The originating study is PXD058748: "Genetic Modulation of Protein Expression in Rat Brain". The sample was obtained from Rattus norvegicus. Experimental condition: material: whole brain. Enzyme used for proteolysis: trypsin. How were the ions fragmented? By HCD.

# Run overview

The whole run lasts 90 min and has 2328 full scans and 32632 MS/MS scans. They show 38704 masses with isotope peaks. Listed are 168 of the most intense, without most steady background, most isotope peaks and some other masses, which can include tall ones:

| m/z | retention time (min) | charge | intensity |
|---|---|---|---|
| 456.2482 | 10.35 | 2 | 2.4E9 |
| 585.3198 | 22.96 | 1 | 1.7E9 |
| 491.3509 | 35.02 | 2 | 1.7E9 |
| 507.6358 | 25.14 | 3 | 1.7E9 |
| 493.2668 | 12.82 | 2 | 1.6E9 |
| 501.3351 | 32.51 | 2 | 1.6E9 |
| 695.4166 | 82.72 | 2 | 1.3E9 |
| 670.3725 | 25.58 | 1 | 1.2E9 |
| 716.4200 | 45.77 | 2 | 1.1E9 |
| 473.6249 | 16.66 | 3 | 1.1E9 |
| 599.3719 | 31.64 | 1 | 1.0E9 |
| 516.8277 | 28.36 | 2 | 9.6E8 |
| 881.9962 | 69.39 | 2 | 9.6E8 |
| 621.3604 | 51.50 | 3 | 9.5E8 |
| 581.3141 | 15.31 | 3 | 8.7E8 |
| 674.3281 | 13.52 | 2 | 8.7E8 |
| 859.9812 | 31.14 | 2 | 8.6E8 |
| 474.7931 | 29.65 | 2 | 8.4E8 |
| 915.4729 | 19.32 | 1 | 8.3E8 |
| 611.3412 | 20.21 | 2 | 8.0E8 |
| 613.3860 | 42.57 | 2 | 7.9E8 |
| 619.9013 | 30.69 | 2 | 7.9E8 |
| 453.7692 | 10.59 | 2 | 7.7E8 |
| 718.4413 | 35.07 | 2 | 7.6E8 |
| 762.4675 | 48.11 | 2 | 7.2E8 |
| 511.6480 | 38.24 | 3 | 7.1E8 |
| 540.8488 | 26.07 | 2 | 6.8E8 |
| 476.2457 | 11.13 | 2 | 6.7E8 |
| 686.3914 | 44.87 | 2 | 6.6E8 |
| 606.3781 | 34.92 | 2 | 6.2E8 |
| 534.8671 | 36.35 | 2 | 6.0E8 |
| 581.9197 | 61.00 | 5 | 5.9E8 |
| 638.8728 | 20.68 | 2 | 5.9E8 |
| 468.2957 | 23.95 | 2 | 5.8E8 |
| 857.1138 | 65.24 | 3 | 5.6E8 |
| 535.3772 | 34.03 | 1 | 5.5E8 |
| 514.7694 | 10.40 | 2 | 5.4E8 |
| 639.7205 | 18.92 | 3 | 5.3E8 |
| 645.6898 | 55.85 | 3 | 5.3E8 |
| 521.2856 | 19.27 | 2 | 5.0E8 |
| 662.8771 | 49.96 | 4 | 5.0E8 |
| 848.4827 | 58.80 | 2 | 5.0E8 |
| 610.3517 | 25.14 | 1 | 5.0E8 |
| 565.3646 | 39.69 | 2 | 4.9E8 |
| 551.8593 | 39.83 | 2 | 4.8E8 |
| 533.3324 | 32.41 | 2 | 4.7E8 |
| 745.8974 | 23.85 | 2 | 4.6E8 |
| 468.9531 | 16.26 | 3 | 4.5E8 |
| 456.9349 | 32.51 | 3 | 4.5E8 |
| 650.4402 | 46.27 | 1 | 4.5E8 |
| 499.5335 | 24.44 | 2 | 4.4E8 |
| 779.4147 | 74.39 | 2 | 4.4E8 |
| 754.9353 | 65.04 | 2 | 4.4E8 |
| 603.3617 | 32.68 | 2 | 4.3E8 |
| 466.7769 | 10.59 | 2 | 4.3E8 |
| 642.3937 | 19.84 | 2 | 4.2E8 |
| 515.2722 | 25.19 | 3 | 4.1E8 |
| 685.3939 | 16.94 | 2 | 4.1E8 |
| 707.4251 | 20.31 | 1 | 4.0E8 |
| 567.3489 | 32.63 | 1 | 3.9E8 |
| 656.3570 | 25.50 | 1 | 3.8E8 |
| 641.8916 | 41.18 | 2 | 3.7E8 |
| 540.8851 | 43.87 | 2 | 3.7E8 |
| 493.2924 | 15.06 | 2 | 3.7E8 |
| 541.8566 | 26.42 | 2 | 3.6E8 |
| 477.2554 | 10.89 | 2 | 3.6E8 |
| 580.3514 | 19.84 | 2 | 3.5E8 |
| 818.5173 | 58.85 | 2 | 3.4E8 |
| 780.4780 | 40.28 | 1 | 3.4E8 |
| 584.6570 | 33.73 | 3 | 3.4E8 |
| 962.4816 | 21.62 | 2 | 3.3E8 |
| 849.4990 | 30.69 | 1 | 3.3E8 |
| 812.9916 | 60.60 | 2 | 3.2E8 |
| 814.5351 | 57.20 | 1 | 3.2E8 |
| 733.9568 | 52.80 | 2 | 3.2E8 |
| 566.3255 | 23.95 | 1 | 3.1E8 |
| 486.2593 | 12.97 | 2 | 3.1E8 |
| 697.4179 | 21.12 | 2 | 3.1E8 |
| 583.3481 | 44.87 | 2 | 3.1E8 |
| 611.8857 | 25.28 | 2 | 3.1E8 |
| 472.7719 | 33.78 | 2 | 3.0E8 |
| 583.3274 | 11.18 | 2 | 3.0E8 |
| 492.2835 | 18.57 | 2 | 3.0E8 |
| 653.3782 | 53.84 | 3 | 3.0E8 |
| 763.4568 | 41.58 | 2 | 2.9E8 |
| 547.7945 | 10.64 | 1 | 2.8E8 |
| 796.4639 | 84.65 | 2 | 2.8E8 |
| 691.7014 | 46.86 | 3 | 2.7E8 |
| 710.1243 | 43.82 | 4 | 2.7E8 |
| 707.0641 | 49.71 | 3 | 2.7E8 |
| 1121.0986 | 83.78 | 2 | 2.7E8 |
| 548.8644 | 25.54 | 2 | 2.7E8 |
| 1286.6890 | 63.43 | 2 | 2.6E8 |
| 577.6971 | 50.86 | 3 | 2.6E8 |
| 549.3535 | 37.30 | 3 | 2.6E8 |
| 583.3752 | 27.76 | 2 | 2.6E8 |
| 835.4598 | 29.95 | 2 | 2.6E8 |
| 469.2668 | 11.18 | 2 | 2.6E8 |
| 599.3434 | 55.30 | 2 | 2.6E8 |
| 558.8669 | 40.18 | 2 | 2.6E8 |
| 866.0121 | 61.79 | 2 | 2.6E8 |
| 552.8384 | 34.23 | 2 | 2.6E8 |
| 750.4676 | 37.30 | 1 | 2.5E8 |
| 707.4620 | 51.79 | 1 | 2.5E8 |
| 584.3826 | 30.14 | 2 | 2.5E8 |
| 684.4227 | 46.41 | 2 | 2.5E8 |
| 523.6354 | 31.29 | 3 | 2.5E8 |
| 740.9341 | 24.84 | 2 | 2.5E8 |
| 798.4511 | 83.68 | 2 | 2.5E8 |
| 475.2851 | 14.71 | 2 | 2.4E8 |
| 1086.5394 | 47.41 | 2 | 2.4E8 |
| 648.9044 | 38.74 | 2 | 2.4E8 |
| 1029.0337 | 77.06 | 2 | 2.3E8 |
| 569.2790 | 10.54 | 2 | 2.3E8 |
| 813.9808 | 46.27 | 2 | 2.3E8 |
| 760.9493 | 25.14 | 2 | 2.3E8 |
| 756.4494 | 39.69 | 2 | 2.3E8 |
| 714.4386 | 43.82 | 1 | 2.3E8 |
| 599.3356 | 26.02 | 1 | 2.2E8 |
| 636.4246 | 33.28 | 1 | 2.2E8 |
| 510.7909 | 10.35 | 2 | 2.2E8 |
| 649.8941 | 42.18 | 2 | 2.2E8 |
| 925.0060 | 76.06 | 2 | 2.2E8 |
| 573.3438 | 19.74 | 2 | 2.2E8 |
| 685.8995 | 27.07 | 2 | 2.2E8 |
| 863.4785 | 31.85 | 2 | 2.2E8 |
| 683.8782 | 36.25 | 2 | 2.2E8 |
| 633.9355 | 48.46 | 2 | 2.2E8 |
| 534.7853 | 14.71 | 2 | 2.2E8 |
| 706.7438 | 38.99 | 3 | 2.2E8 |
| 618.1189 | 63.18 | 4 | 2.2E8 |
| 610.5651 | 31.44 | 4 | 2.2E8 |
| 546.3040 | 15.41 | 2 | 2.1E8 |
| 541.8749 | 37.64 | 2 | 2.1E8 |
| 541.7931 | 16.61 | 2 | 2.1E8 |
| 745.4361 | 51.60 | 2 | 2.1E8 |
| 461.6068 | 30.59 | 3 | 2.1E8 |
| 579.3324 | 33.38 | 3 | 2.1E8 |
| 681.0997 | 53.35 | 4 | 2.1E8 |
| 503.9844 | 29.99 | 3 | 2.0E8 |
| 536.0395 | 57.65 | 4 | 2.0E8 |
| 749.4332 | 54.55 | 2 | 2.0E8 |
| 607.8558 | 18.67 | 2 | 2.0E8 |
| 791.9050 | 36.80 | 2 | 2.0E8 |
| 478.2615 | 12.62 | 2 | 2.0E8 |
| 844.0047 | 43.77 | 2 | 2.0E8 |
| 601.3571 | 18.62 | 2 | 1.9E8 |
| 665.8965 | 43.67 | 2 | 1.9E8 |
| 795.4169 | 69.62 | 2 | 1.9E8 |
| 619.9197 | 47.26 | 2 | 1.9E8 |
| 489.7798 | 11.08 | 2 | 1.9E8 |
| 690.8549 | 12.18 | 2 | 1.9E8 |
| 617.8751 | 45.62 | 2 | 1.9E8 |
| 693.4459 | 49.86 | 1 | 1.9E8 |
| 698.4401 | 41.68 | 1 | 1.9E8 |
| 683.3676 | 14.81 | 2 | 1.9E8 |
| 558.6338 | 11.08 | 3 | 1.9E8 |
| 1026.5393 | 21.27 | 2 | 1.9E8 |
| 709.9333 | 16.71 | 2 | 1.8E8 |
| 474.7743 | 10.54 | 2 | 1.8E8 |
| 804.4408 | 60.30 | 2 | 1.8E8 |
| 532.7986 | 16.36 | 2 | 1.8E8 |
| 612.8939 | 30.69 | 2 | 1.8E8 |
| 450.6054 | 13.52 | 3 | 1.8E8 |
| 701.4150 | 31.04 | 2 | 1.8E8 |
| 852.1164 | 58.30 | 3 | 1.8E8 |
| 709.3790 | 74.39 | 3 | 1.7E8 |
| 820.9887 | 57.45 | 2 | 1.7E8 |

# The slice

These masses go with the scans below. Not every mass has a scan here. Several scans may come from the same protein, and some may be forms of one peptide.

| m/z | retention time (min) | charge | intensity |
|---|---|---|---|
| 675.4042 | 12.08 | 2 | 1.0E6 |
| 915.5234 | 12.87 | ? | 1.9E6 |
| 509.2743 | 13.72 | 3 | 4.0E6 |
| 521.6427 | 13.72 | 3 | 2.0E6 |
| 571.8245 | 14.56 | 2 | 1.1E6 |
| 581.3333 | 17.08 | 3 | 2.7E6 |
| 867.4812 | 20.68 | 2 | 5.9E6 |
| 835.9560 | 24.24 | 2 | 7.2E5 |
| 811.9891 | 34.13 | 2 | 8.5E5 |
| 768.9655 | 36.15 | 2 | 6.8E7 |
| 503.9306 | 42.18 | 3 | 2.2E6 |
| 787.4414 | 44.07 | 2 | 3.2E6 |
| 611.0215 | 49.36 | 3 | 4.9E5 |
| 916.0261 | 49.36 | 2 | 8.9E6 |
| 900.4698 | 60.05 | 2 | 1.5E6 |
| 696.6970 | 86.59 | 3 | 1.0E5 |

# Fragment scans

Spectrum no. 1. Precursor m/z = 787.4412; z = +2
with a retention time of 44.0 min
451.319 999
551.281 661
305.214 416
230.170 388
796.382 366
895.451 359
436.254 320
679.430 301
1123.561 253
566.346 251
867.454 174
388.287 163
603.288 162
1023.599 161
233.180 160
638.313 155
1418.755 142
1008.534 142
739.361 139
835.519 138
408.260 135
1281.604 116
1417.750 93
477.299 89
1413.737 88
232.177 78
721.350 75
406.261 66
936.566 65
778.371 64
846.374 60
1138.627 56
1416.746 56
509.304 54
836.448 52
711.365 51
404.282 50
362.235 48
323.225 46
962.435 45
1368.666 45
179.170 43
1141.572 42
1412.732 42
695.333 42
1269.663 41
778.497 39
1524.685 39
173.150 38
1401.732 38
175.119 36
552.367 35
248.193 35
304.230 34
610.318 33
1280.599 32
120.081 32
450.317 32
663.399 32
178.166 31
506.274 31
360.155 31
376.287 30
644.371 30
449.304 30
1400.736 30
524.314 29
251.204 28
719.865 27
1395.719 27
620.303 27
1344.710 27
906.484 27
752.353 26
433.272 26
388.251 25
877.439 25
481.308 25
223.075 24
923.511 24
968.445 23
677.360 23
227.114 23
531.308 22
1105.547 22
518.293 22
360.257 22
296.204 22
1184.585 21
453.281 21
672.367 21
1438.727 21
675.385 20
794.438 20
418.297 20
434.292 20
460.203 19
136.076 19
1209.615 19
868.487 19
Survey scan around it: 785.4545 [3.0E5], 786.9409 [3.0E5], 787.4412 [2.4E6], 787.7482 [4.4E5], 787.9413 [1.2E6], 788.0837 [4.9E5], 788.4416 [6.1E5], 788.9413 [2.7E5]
Fragment matches: 451.319 = y1 | 551.281 = b2 | 305.214 = tag ion | 796.382 = b5 | 895.451 = b6 | 436.254 = b1 | 679.430 = y3 | 1123.561 = b8 | 566.346 = y2 | 867.454 = a6 | 1023.599 = y7 | 638.313 = b3 | 1008.534 = b7 | 739.361 = b4 | 835.519 = y5 | 408.260 = a1 | 721.350 = b4-H2O | 936.566 = y6 | 778.371 = b5-H2O | 1138.627 = y8 | 711.365 = a4 | 778.497 = y4 | 610.318 = a3 | 620.303 = b3-H2O | 877.439 = b6-H2O | 1105.547 = b8-H2O | 434.292 = y1-NH3
Proposed sequence: [TMTpro]-MDSTGVLDK[TMTpro]
ID confidence: 0.99

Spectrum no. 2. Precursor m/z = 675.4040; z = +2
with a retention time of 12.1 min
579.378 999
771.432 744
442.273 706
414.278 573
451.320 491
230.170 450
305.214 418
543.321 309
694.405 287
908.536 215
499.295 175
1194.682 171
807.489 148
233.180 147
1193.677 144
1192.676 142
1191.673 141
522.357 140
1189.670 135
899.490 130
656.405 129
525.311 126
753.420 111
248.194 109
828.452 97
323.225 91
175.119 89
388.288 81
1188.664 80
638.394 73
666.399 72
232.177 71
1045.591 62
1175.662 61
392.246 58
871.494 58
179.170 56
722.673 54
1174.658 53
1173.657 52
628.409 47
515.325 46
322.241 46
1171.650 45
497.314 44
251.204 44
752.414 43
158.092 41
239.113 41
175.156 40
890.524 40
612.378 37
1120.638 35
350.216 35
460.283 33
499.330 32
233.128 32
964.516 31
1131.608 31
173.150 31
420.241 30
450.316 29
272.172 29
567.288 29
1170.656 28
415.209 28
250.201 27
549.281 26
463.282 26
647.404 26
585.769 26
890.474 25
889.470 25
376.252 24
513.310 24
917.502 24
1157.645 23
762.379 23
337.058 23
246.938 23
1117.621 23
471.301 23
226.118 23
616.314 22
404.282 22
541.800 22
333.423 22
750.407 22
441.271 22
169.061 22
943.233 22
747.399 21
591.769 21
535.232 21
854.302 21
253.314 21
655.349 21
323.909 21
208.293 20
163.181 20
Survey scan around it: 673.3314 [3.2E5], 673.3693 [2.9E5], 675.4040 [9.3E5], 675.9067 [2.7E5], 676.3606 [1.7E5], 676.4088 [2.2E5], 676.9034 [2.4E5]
Fragment matches: 579.378 = y3 | 771.432 = b4 | 442.273 = b1 | 414.278 = a1 | 451.320 = y1 | 305.214 = tag ion | 543.321 = b2 | 694.405 = y4 | 908.536 = y6 | 807.489 = y5 | 522.357 = y2 | 899.490 = b6 | 656.405 = b3 | 525.311 = b2-H2O | 753.420 = b4-H2O | 828.452 = b5 | 638.394 = b3-H2O | 666.399 = prec-H2O++ | 871.494 = a6 | 628.409 = a3 | 515.325 = a2 | 890.524 = y6-H2O
Proposed sequence: [TMTpro]-HTLDGAK[TMTpro]
ID confidence: 0.99

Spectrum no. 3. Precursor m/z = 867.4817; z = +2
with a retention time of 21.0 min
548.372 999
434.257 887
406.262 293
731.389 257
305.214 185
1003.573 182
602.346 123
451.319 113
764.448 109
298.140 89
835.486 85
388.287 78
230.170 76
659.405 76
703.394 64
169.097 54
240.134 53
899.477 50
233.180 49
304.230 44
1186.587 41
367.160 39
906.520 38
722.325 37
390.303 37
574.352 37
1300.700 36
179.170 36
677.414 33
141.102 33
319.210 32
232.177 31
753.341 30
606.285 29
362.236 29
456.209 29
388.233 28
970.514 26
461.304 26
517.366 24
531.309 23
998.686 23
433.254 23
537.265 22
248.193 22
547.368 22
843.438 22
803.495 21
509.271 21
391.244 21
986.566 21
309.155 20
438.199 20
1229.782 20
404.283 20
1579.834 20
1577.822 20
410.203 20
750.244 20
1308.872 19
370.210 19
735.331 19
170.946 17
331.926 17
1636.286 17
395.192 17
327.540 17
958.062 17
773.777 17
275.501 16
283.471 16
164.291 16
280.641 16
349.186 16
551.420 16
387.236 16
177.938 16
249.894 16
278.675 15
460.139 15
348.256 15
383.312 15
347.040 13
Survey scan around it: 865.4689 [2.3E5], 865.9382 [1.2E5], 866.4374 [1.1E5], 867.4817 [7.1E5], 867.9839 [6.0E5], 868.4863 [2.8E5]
Fragment matches: 548.372 = y2 | 434.257 = b1 | 406.262 = a1 | 731.389 = b4 | 305.214 = tag ion | 1003.573 = y7 | 602.346 = b3 | 451.319 = y1 | 764.448 = y4 | 298.140 = int(PAE) | 835.486 = y5 | 659.405 = y3-H2O | 703.394 = a4 | 169.097 = int(PA) | 240.134 = int(PAA) | 899.477 = b6 | 1186.587 = b9 | 906.520 = y6 | 574.352 = a3 | 1300.700 = y10 | 677.414 = y3 | 141.102 = int(PA-CO) | 456.209 = int(PAASE) | 970.514 = b7 | 531.309 = b2 | 537.265 = int(PAEPAA) | 395.192 = int(PAEP)
Proposed sequence: [TMTpro]-EPAEPAASEPK[TMTpro]
ID confidence: 0.99

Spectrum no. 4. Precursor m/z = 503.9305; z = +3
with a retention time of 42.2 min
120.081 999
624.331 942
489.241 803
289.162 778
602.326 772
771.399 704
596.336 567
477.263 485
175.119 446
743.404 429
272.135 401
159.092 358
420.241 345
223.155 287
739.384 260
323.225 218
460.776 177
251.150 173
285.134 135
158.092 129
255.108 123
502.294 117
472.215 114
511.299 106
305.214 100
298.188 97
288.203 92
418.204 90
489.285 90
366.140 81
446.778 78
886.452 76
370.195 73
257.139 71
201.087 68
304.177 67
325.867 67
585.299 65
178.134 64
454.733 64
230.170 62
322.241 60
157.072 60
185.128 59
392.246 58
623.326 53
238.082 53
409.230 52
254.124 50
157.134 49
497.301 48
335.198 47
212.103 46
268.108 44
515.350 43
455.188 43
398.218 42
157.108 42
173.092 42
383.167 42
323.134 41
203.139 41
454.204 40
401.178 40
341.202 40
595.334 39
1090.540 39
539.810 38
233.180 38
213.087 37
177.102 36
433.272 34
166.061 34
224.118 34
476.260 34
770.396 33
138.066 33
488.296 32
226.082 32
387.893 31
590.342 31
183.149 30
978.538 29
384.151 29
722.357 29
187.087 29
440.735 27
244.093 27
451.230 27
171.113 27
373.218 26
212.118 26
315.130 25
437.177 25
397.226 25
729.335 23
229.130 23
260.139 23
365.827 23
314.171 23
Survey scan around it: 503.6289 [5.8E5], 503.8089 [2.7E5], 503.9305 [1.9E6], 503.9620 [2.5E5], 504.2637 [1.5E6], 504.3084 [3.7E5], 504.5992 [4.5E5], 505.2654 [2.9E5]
Fragment matches: 120.081 = immonium F | 624.331 = b3 | 489.241 = y4 | 289.162 = y2 | 602.326 = y5 | 771.399 = b4 | 596.336 = a3 | 477.263 = b2 | 175.119 = y1 | 743.404 = a4 | 272.135 = y2-NH3 | 420.241 = b1 | 223.155 = int(HI-CO) | 739.384 = y6 | 251.150 = int(HI) | 285.134 = int(FH) | 158.092 = y1-NH3 | 472.215 = y4-NH3 | 305.214 = tag ion | 418.204 = y3 | 886.452 = y7 | 370.195 = y6++ | 257.139 = int(FH-CO) | 201.087 = int(AE) | 585.299 = y5-NH3 | 454.733 = b5++ | 185.128 = int(IA) | 392.246 = a1 | 157.134 = int(IA-CO) | 398.218 = int(FHI) | 157.108 = y1-H2O | 173.092 = int(AE-CO) | 401.178 = y3-NH3 | 1090.540 = y9 | 226.082 = int(EN-H2O) | 722.357 = y6-NH3 | 244.093 = int(EN) | 451.230 = int(HIAE) | 315.130 = int(AEN) | 314.171 = int(IAE)
Proposed sequence: [TMTpro]-DGFFHIAENR
ID confidence: 0.99

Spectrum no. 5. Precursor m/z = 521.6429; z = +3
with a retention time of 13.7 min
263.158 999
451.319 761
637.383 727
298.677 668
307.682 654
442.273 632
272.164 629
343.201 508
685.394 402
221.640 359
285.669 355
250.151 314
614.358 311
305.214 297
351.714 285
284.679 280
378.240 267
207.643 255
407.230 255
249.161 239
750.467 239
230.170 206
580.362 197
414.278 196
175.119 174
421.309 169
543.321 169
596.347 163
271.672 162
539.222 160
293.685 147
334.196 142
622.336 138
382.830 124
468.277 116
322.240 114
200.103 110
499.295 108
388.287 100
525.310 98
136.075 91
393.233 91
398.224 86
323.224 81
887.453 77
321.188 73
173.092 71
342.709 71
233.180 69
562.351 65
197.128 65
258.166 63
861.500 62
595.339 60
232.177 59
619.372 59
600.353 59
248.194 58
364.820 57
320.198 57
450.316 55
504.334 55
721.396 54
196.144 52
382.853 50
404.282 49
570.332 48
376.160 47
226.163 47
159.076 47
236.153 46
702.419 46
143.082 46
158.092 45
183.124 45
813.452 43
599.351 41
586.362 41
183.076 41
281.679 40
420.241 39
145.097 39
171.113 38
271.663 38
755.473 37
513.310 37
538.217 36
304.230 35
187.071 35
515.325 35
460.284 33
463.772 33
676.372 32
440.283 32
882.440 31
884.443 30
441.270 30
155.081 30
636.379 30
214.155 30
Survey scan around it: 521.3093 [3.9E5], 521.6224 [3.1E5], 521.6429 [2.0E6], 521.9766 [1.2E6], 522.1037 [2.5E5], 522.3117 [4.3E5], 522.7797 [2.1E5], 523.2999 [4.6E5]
Fragment matches: 263.158 = b2-H2O++ | 451.319 = y1 | 637.383 = y3 | 298.677 = b3-H2O++ | 307.682 = b3++ | 442.273 = b1 | 272.164 = b2++ | 343.201 = b4++ | 685.394 = b4 | 221.640 = b1++ | 614.358 = b3 | 305.214 = tag ion | 407.230 = b5++ | 750.467 = y4 | 580.362 = y2 | 414.278 = a1 | 543.321 = b2 | 596.347 = b3-H2O | 334.196 = b4-H2O++ | 200.103 = int(AQ) | 525.310 = b2-H2O | 398.224 = b5-H2O++ | 173.092 = int(TA) | 562.351 = y2-H2O | 861.500 = y5-NH3 | 619.372 = y3-H2O | 226.163 = y1++ | 159.076 = int(GE-CO) | 143.082 = int(AA) | 813.452 = b5 | 586.362 = a3 | 281.679 = y2-H2O++ | 145.097 = int(TA-CO) | 171.113 = int(LG) | 187.071 = int(GE) | 515.325 = a2 | 463.772 = b6++ | 155.081 = int(TA-H2O)
Proposed sequence: [TMTpro]-HTAAQLGEK[TMTpro]
ID confidence: 0.99

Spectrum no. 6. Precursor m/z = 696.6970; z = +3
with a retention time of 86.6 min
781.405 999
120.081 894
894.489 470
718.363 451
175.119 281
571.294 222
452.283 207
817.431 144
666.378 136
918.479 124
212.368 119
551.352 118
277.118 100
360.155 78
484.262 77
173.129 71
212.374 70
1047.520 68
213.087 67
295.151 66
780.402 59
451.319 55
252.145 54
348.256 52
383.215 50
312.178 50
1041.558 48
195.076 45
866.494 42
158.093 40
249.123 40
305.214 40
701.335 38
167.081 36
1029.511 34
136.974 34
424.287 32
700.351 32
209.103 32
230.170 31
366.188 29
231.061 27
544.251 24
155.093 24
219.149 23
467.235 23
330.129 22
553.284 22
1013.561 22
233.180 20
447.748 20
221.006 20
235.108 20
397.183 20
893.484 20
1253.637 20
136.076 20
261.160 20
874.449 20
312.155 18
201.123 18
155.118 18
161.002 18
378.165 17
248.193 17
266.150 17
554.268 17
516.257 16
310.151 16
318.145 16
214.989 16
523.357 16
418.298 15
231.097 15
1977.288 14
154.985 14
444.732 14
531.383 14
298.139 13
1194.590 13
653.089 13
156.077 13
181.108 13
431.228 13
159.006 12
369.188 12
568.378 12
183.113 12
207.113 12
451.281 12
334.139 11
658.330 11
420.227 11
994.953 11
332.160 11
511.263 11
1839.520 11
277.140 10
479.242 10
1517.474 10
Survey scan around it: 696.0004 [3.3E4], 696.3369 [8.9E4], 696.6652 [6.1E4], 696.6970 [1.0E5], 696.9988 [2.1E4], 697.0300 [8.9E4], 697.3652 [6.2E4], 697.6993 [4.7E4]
Fragment matches: 781.405 = b4 | 120.081 = immonium F | 894.489 = b5 | 718.363 = y6 | 175.119 = y1 | 571.294 = y5 | 452.283 = b1 | 817.431 = y7 | 666.378 = b3 | 918.479 = y8 | 551.352 = b2 | 277.118 = int(FE) | 360.155 = int(FET-H2O) | 484.262 = y4 | 173.129 = int(TV-CO) | 1047.520 = y9 | 213.087 = int(ET-H2O) | 295.151 = y2-NH3 | 383.215 = y3 | 312.178 = y2 | 1041.558 = b6 | 866.494 = a5 | 158.093 = y1-NH3 | 249.123 = int(FE-CO) | 305.214 = tag ion | 701.335 = y6-NH3 | 1029.511 = y9-H2O | 424.287 = a1 | 700.351 = y6-H2O | 209.103 = int(AH) | 366.188 = y3-NH3 | 231.061 = int(DD) | 467.235 = y4-NH3 | 330.129 = int(VDD) | 553.284 = y5-H2O | 1013.561 = a6 | 235.108 = int(FS) | 397.183 = int(STAH) | 1253.637 = b8-H2O | 261.160 = int(LF) | 201.123 = int(TV) | 378.165 = int(FET) | 554.268 = y5-NH3 | 310.151 = int(TAH) | 523.357 = a2 | 231.097 = int(ET) | 1194.590 = y10 | 181.108 = int(AH-CO) | 183.113 = int(TV-H2O) | 207.113 = int(FS-CO)
Proposed sequence: [TMTpro]-FVDDLFETVFSTAHR
ID confidence: 0.99

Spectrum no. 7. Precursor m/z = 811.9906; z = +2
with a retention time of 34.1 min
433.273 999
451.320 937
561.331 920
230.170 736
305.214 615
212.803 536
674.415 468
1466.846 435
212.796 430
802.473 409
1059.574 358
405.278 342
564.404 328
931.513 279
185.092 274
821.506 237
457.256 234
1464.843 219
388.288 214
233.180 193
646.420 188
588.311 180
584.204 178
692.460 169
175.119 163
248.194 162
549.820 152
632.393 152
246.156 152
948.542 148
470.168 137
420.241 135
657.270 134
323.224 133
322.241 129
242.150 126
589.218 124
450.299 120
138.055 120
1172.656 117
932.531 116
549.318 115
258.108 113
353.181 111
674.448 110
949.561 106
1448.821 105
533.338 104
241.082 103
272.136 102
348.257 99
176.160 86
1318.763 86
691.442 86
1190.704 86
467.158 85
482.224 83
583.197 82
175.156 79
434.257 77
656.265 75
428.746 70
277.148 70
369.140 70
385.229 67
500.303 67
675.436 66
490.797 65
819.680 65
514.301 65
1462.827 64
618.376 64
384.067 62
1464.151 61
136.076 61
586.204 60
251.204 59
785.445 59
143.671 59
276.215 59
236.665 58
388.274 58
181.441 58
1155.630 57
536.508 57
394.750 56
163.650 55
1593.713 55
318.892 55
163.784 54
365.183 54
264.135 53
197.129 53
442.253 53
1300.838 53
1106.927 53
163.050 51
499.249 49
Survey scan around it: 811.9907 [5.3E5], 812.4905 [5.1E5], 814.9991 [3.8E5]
Fragment matches: 433.273 = b1 | 451.320 = y1 | 561.331 = b2 | 305.214 = tag ion | 674.415 = b3 | 802.473 = b4 | 1059.574 = b6 | 405.278 = a1 | 564.404 = y2 | 931.513 = b5 | 821.506 = y4 | 646.420 = a3 | 692.460 = y3 | 1172.656 = b7 | 932.531 = y5-NH3 | 674.448 = y3-H2O | 949.561 = y5 | 533.338 = a2 | 1190.704 = y7 | 675.436 = y3-NH3 | 785.445 = b4-NH3 | 1155.630 = b7-NH3 | 499.249 = int(QLQE)
Proposed sequence: [TMTpro]-QQLQEQLK[TMTpro]
ID confidence: 0.99

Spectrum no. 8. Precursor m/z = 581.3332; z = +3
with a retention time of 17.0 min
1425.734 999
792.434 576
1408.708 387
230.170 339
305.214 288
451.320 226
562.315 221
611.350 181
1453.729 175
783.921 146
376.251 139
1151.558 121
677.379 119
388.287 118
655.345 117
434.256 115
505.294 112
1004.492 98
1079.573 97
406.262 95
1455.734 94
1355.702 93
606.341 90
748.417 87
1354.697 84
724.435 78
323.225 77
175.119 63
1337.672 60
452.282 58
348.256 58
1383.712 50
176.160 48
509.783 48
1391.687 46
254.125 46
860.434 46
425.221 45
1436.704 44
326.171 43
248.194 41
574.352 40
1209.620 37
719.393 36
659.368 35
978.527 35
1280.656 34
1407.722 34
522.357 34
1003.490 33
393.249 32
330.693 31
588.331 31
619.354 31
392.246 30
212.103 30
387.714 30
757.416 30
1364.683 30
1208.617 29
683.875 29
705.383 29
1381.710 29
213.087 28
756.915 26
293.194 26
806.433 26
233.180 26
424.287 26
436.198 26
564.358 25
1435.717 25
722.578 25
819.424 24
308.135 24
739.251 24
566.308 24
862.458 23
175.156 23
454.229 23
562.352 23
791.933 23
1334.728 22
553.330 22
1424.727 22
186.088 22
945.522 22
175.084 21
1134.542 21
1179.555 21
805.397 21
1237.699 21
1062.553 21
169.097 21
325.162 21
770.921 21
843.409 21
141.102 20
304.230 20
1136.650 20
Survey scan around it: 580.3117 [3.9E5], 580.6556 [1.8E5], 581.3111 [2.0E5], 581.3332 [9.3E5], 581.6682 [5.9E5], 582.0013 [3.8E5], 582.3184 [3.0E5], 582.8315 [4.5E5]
Fragment matches: 305.214 = tag ion | 451.320 = y1 | 611.350 = y2 | 376.251 = b1 | 677.379 = b4 | 505.294 = b2 | 606.341 = b3 | 748.417 = b5 | 724.435 = y3 | 348.256 = a1 | 509.783 = b7++ | 659.368 = b4-H2O | 588.331 = b3-H2O | 619.354 = y8++ | 683.875 = y9++ | 862.458 = b6 | 1237.699 = y8 | 1136.650 = y7
Proposed sequence: [TMTpro]-AETAANRIC[Carbamidomethyl]K[TMTpro]
ID confidence: 0.99

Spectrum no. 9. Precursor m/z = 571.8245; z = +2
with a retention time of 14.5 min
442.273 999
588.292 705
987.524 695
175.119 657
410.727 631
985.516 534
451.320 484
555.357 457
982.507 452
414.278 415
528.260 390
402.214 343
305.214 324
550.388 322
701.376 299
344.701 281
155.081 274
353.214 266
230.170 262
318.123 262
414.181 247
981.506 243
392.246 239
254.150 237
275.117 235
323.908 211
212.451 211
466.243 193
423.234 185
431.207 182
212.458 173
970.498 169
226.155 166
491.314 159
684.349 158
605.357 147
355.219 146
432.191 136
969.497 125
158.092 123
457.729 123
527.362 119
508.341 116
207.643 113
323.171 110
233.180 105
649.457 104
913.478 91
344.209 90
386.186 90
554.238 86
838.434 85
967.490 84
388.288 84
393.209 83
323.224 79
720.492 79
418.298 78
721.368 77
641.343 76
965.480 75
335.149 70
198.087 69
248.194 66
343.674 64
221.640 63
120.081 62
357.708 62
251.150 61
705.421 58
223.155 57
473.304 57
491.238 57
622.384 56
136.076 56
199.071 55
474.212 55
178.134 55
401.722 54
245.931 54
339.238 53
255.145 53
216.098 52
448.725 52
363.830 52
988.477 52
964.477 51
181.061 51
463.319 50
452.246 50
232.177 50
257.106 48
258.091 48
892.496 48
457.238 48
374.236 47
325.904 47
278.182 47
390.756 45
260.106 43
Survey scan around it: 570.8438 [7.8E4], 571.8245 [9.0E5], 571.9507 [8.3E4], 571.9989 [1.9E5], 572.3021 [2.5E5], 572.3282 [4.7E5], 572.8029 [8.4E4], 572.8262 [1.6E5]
Fragment matches: 442.273 = b1 | 588.292 = y5 | 175.119 = y1 | 555.357 = b2 | 414.278 = a1 | 305.214 = tag ion | 701.376 = y6 | 318.123 = y2-NH3 | 414.181 = int(PGVC[Carbamidomethyl]) | 254.150 = int(PGV) | 684.349 = y6-NH3 | 355.219 = b4++ | 158.092 = y1-NH3 | 527.362 = a2 | 335.149 = y2 | 491.238 = y4 | 474.212 = y4-NH3
Proposed sequence: [TMTpro]-HLPGVC[Carbamidomethyl]R
ID confidence: 0.99

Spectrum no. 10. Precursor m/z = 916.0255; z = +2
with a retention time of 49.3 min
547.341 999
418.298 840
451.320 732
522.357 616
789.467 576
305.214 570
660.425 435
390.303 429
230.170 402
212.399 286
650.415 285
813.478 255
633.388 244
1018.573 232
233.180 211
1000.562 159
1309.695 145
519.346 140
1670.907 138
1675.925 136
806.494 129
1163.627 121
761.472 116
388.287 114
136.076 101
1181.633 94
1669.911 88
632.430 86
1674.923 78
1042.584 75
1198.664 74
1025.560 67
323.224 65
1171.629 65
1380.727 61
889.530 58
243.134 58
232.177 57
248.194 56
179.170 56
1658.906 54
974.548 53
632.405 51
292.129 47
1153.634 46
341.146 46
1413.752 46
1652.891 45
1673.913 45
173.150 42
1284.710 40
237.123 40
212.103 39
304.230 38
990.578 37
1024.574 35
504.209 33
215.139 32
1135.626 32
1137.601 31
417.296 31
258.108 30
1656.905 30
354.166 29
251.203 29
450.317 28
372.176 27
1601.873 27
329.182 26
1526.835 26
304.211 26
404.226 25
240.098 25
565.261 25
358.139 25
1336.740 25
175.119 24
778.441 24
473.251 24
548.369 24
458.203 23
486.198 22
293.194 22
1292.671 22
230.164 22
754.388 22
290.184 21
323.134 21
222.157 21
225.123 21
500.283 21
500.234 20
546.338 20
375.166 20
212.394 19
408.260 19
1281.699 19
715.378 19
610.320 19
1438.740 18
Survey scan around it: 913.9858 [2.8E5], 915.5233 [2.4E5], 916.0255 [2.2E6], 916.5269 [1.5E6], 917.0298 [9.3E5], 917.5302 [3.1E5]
Fragment matches: 547.341 = b2 | 418.298 = b1 | 451.320 = y1 | 522.357 = y2 | 789.467 = b4 | 305.214 = tag ion | 660.425 = b3 | 390.303 = a1 | 650.415 = y3 | 813.478 = y4 | 633.388 = y3-NH3 | 1018.573 = b6 | 1000.562 = b6-H2O | 1309.695 = b8 | 519.346 = a2 | 1163.627 = b7-H2O | 761.472 = a4 | 136.076 = immonium Y | 1181.633 = b7 | 632.430 = a3 | 1042.584 = y6 | 1025.560 = y6-NH3 | 1171.629 = y7 | 1380.727 = b9 | 243.134 = int(EL) | 632.405 = y3-H2O | 292.129 = int(YQ) | 1153.634 = a7 | 1413.752 = y9 | 1284.710 = y8 | 990.578 = a6 | 1024.574 = y6-H2O | 215.139 = int(EL-CO) | 258.108 = int(EQ) | 354.166 = int(ELE-H2O) | 372.176 = int(ELE) | 240.098 = int(EQ-H2O) | 1292.671 = b8-NH3 | 225.123 = int(EL-H2O) | 500.234 = int(ELEQ) | 1281.699 = a8
Proposed sequence: [TMTpro]-LELEQTYQAK[TMTpro]
ID confidence: 0.99

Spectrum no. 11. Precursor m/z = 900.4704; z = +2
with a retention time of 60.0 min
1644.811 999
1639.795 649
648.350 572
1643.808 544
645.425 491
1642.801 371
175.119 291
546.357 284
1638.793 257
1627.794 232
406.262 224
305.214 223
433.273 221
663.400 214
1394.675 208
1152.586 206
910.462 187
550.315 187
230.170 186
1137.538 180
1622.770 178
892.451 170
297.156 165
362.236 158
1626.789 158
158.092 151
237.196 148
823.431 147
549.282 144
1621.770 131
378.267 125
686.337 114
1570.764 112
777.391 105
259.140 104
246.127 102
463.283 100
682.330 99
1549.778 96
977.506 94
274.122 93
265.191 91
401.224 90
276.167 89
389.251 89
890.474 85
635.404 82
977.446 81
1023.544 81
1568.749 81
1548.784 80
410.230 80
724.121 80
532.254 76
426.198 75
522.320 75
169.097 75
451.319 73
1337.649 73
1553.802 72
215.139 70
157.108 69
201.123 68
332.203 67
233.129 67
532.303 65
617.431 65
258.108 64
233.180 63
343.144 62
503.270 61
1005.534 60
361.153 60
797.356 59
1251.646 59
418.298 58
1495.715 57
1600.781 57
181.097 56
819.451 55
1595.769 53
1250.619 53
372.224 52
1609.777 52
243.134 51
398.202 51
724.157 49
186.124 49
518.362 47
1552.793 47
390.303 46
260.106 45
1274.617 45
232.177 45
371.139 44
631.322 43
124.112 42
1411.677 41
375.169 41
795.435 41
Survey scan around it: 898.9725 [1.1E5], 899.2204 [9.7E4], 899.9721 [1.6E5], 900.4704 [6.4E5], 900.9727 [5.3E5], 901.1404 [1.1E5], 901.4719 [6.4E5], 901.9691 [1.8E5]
Fragment matches: 648.350 = y5 | 175.119 = y1 | 406.262 = b1 | 305.214 = tag ion | 663.400 = b4 | 1394.675 = y12 | 1152.586 = b8 | 910.462 = b6 | 550.315 = b3 | 1137.538 = y9 | 892.451 = b6-H2O | 158.092 = y1-NH3 | 823.431 = b5 | 549.282 = y4 | 378.267 = a1 | 777.391 = y6 | 259.140 = y2-NH3 | 463.283 = b2 | 977.506 = y8 | 276.167 = y2 | 389.251 = y3 | 890.474 = y7 | 635.404 = a4 | 1023.544 = b7 | 532.254 = y4-NH3 | 522.320 = a3 | 1337.649 = y11 | 157.108 = y1-H2O | 532.303 = b3-H2O | 343.144 = int(SLC[Carbamidomethyl]-H2O) | 1005.534 = b7-H2O | 361.153 = int(SLC[Carbamidomethyl]) | 1251.646 = b9 | 1250.619 = y10 | 372.224 = y3-NH3 | 631.322 = y5-NH3 | 1411.677 = b10 | 375.169 = int(C[Carbamidomethyl]IT) | 795.435 = a5
Proposed sequence: [TMTpro]-TGSLC[Carbamidomethyl]SLEVC[Carbamidomethyl]ITR
ID confidence: 0.99

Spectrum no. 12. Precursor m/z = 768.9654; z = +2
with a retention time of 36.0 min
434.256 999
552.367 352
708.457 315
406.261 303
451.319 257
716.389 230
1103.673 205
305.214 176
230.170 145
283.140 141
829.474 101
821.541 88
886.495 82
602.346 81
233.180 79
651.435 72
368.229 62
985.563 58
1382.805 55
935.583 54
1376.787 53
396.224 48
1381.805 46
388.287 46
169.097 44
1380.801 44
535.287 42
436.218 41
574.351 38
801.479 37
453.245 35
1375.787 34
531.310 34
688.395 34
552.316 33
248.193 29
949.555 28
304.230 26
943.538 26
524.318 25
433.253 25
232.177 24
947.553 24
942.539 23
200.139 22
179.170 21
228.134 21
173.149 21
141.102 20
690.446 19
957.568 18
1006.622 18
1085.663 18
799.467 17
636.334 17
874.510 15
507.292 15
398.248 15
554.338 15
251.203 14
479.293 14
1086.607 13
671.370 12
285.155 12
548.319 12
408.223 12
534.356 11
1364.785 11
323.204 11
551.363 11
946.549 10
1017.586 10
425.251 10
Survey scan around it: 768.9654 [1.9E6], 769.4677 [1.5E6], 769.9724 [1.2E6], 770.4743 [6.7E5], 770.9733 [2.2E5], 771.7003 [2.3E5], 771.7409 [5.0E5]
Fragment matches: 434.256 = b1 | 552.367 = y2 | 708.457 = y4 | 406.261 = a1 | 451.319 = y1 | 716.389 = b4 | 1103.673 = y8 | 305.214 = tag ion | 283.140 = int(PAN) | 829.474 = b5 | 821.541 = y5 | 886.495 = b6 | 602.346 = b3 | 651.435 = y3 | 985.563 = b7 | 935.583 = y6 | 396.224 = int(PANI) | 169.097 = int(PA) | 574.351 = a3 | 801.479 = a5 | 453.245 = int(PANIG) | 531.310 = b2 | 688.395 = a4 | 552.316 = int(PANIGV) | 200.139 = int(NI-CO) | 228.134 = int(NI) | 141.102 = int(PA-CO) | 690.446 = y4-H2O | 957.568 = a7 | 1006.622 = y7 | 1085.663 = y8-H2O | 1086.607 = b8 | 285.155 = int(NIG) | 534.356 = y2-H2O
Proposed sequence: [TMTpro]-EPANIGVTK[TMTpro]
ID confidence: 0.99

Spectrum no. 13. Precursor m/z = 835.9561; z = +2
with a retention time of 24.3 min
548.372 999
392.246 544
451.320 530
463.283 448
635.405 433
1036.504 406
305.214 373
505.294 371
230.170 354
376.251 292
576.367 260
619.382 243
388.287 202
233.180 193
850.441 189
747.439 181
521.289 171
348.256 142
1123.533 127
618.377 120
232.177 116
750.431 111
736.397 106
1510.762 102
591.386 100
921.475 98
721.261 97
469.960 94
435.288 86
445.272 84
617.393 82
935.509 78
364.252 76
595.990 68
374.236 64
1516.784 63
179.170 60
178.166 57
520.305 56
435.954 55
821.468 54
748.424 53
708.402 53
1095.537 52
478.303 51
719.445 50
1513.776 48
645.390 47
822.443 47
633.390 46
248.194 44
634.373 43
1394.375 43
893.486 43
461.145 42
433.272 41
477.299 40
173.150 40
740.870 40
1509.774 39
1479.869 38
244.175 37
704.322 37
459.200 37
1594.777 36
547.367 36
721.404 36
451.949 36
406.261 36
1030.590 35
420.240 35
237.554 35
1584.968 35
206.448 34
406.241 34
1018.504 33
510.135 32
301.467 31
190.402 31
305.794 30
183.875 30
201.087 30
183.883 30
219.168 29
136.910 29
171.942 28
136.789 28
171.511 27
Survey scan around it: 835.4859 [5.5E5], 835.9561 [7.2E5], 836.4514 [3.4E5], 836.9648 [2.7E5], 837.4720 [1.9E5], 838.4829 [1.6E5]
Fragment matches: 548.372 = y2 | 392.246 = b1 | 451.320 = y1 | 463.283 = b2 | 635.405 = y3 | 1036.504 = b7 | 305.214 = tag ion | 576.367 = b3 | 850.441 = b5 | 1123.533 = b8 | 618.377 = y3-NH3 | 750.431 = y4 | 736.397 = b4 | 921.475 = b6 | 435.288 = a2 | 445.272 = b2-H2O | 617.393 = y3-H2O | 935.509 = y6 | 364.252 = a1 | 821.468 = y5 | 708.402 = a4 | 1095.537 = y7 | 822.443 = a5 | 893.486 = a6 | 461.145 = int(C[Carbamidomethyl]NAD) | 459.200 = int(ALC[Carbamidomethyl]N)
Proposed sequence: [TMTpro]-SALC[Carbamidomethyl]NADSPK[TMTpro]
ID confidence: 0.99

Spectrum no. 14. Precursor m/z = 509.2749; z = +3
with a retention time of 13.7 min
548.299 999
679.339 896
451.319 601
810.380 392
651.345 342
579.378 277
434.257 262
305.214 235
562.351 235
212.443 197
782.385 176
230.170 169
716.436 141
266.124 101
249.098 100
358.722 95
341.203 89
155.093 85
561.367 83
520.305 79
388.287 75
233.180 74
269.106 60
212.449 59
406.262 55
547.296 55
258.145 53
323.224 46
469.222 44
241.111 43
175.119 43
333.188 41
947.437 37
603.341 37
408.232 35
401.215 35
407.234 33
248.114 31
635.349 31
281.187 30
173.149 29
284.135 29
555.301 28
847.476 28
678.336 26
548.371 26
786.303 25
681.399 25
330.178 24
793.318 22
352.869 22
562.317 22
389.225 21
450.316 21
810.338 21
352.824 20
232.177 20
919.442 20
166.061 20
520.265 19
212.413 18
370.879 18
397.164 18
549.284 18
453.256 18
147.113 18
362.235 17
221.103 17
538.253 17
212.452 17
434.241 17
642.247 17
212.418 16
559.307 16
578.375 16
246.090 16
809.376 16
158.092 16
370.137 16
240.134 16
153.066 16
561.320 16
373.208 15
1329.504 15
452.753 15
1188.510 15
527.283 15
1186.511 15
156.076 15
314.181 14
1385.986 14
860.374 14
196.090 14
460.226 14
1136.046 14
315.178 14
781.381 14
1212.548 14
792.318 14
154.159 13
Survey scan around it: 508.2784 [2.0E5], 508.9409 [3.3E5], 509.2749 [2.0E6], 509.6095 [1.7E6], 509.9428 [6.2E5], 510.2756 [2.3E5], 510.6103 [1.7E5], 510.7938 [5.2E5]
Fragment matches: 548.299 = b2 | 679.339 = b3 | 451.319 = y1 | 810.380 = b4 | 651.345 = a3 | 579.378 = y2 | 434.257 = b1 | 305.214 = tag ion | 562.351 = y2-NH3 | 782.385 = a4 | 716.436 = y3 | 266.124 = int(HQ) | 358.722 = y3++ | 561.367 = y2-H2O | 520.305 = a2 | 269.106 = int(MH) | 406.262 = a1 | 241.111 = int(MH-CO) | 947.437 = b5 | 847.476 = y4 | 919.442 = a5 | 397.164 = int(MHQ) | 538.253 = b6++ | 246.090 = int(NM)
Proposed sequence: [TMTpro]-ENMMHQK[TMTpro]
ID confidence: 0.99

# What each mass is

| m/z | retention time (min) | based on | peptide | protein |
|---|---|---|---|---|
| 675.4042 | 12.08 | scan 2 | [TMTpro]-HTLDGAK[TMTpro] | Adcy2 |
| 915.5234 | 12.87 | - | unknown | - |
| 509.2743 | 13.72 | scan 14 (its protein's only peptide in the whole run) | [TMTpro]-ENMMHQK[TMTpro] | Mt-nd4 (rests on one peptide) |
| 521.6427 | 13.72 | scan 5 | [TMTpro]-HTAAQLGEK[TMTpro] | Slc12a2 |
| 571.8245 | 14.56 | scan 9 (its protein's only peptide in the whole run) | [TMTpro]-HLPGVC[Carbamidomethyl]R | Pgam5 (rests on one peptide) |
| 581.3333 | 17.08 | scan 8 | [TMTpro]-AETAANRIC[Carbamidomethyl]K[TMTpro] | Actn4 (or a close relative) |
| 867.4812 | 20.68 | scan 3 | [TMTpro]-EPAEPAASEPK[TMTpro] | Pdlim4 |
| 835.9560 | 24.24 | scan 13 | [TMTpro]-SALC[Carbamidomethyl]NADSPK[TMTpro] | Pds5a |
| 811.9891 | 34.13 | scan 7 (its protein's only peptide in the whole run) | [TMTpro]-QQLQEQLK[TMTpro] | Lrsam1 (rests on one peptide) |
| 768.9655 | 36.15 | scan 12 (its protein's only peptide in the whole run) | [TMTpro]-EPANIGVTK[TMTpro] | Tppp3 (rests on one peptide) |
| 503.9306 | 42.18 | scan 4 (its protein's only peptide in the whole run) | [TMTpro]-DGFFHIAENR | Vav3 (rests on one peptide) |
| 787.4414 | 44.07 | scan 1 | [TMTpro]-MDSTGVLDK[TMTpro] | Adcy2 |
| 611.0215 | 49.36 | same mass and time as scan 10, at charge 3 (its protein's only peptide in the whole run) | [TMTpro]-LELEQTYQAK[TMTpro] | Lmnb2 (rests on one peptide) |
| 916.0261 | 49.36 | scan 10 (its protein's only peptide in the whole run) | [TMTpro]-LELEQTYQAK[TMTpro] | Lmnb2 (rests on one peptide) |
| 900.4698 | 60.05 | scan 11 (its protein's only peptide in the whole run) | [TMTpro]-TGSLC[Carbamidomethyl]SLEVC[Carbamidomethyl]ITR | Trappc10 (rests on one peptide) |
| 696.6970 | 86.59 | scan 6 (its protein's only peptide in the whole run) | [TMTpro]-FVDDLFETVFSTAHR | Plxna3 (rests on one peptide) |

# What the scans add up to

- Scans 1 and 2: 2 peptides of Adenylate cyclase type 2 (Adcy2, P26769). These scans cover residues 480-486 and 1030-1038 of its 1090 residues.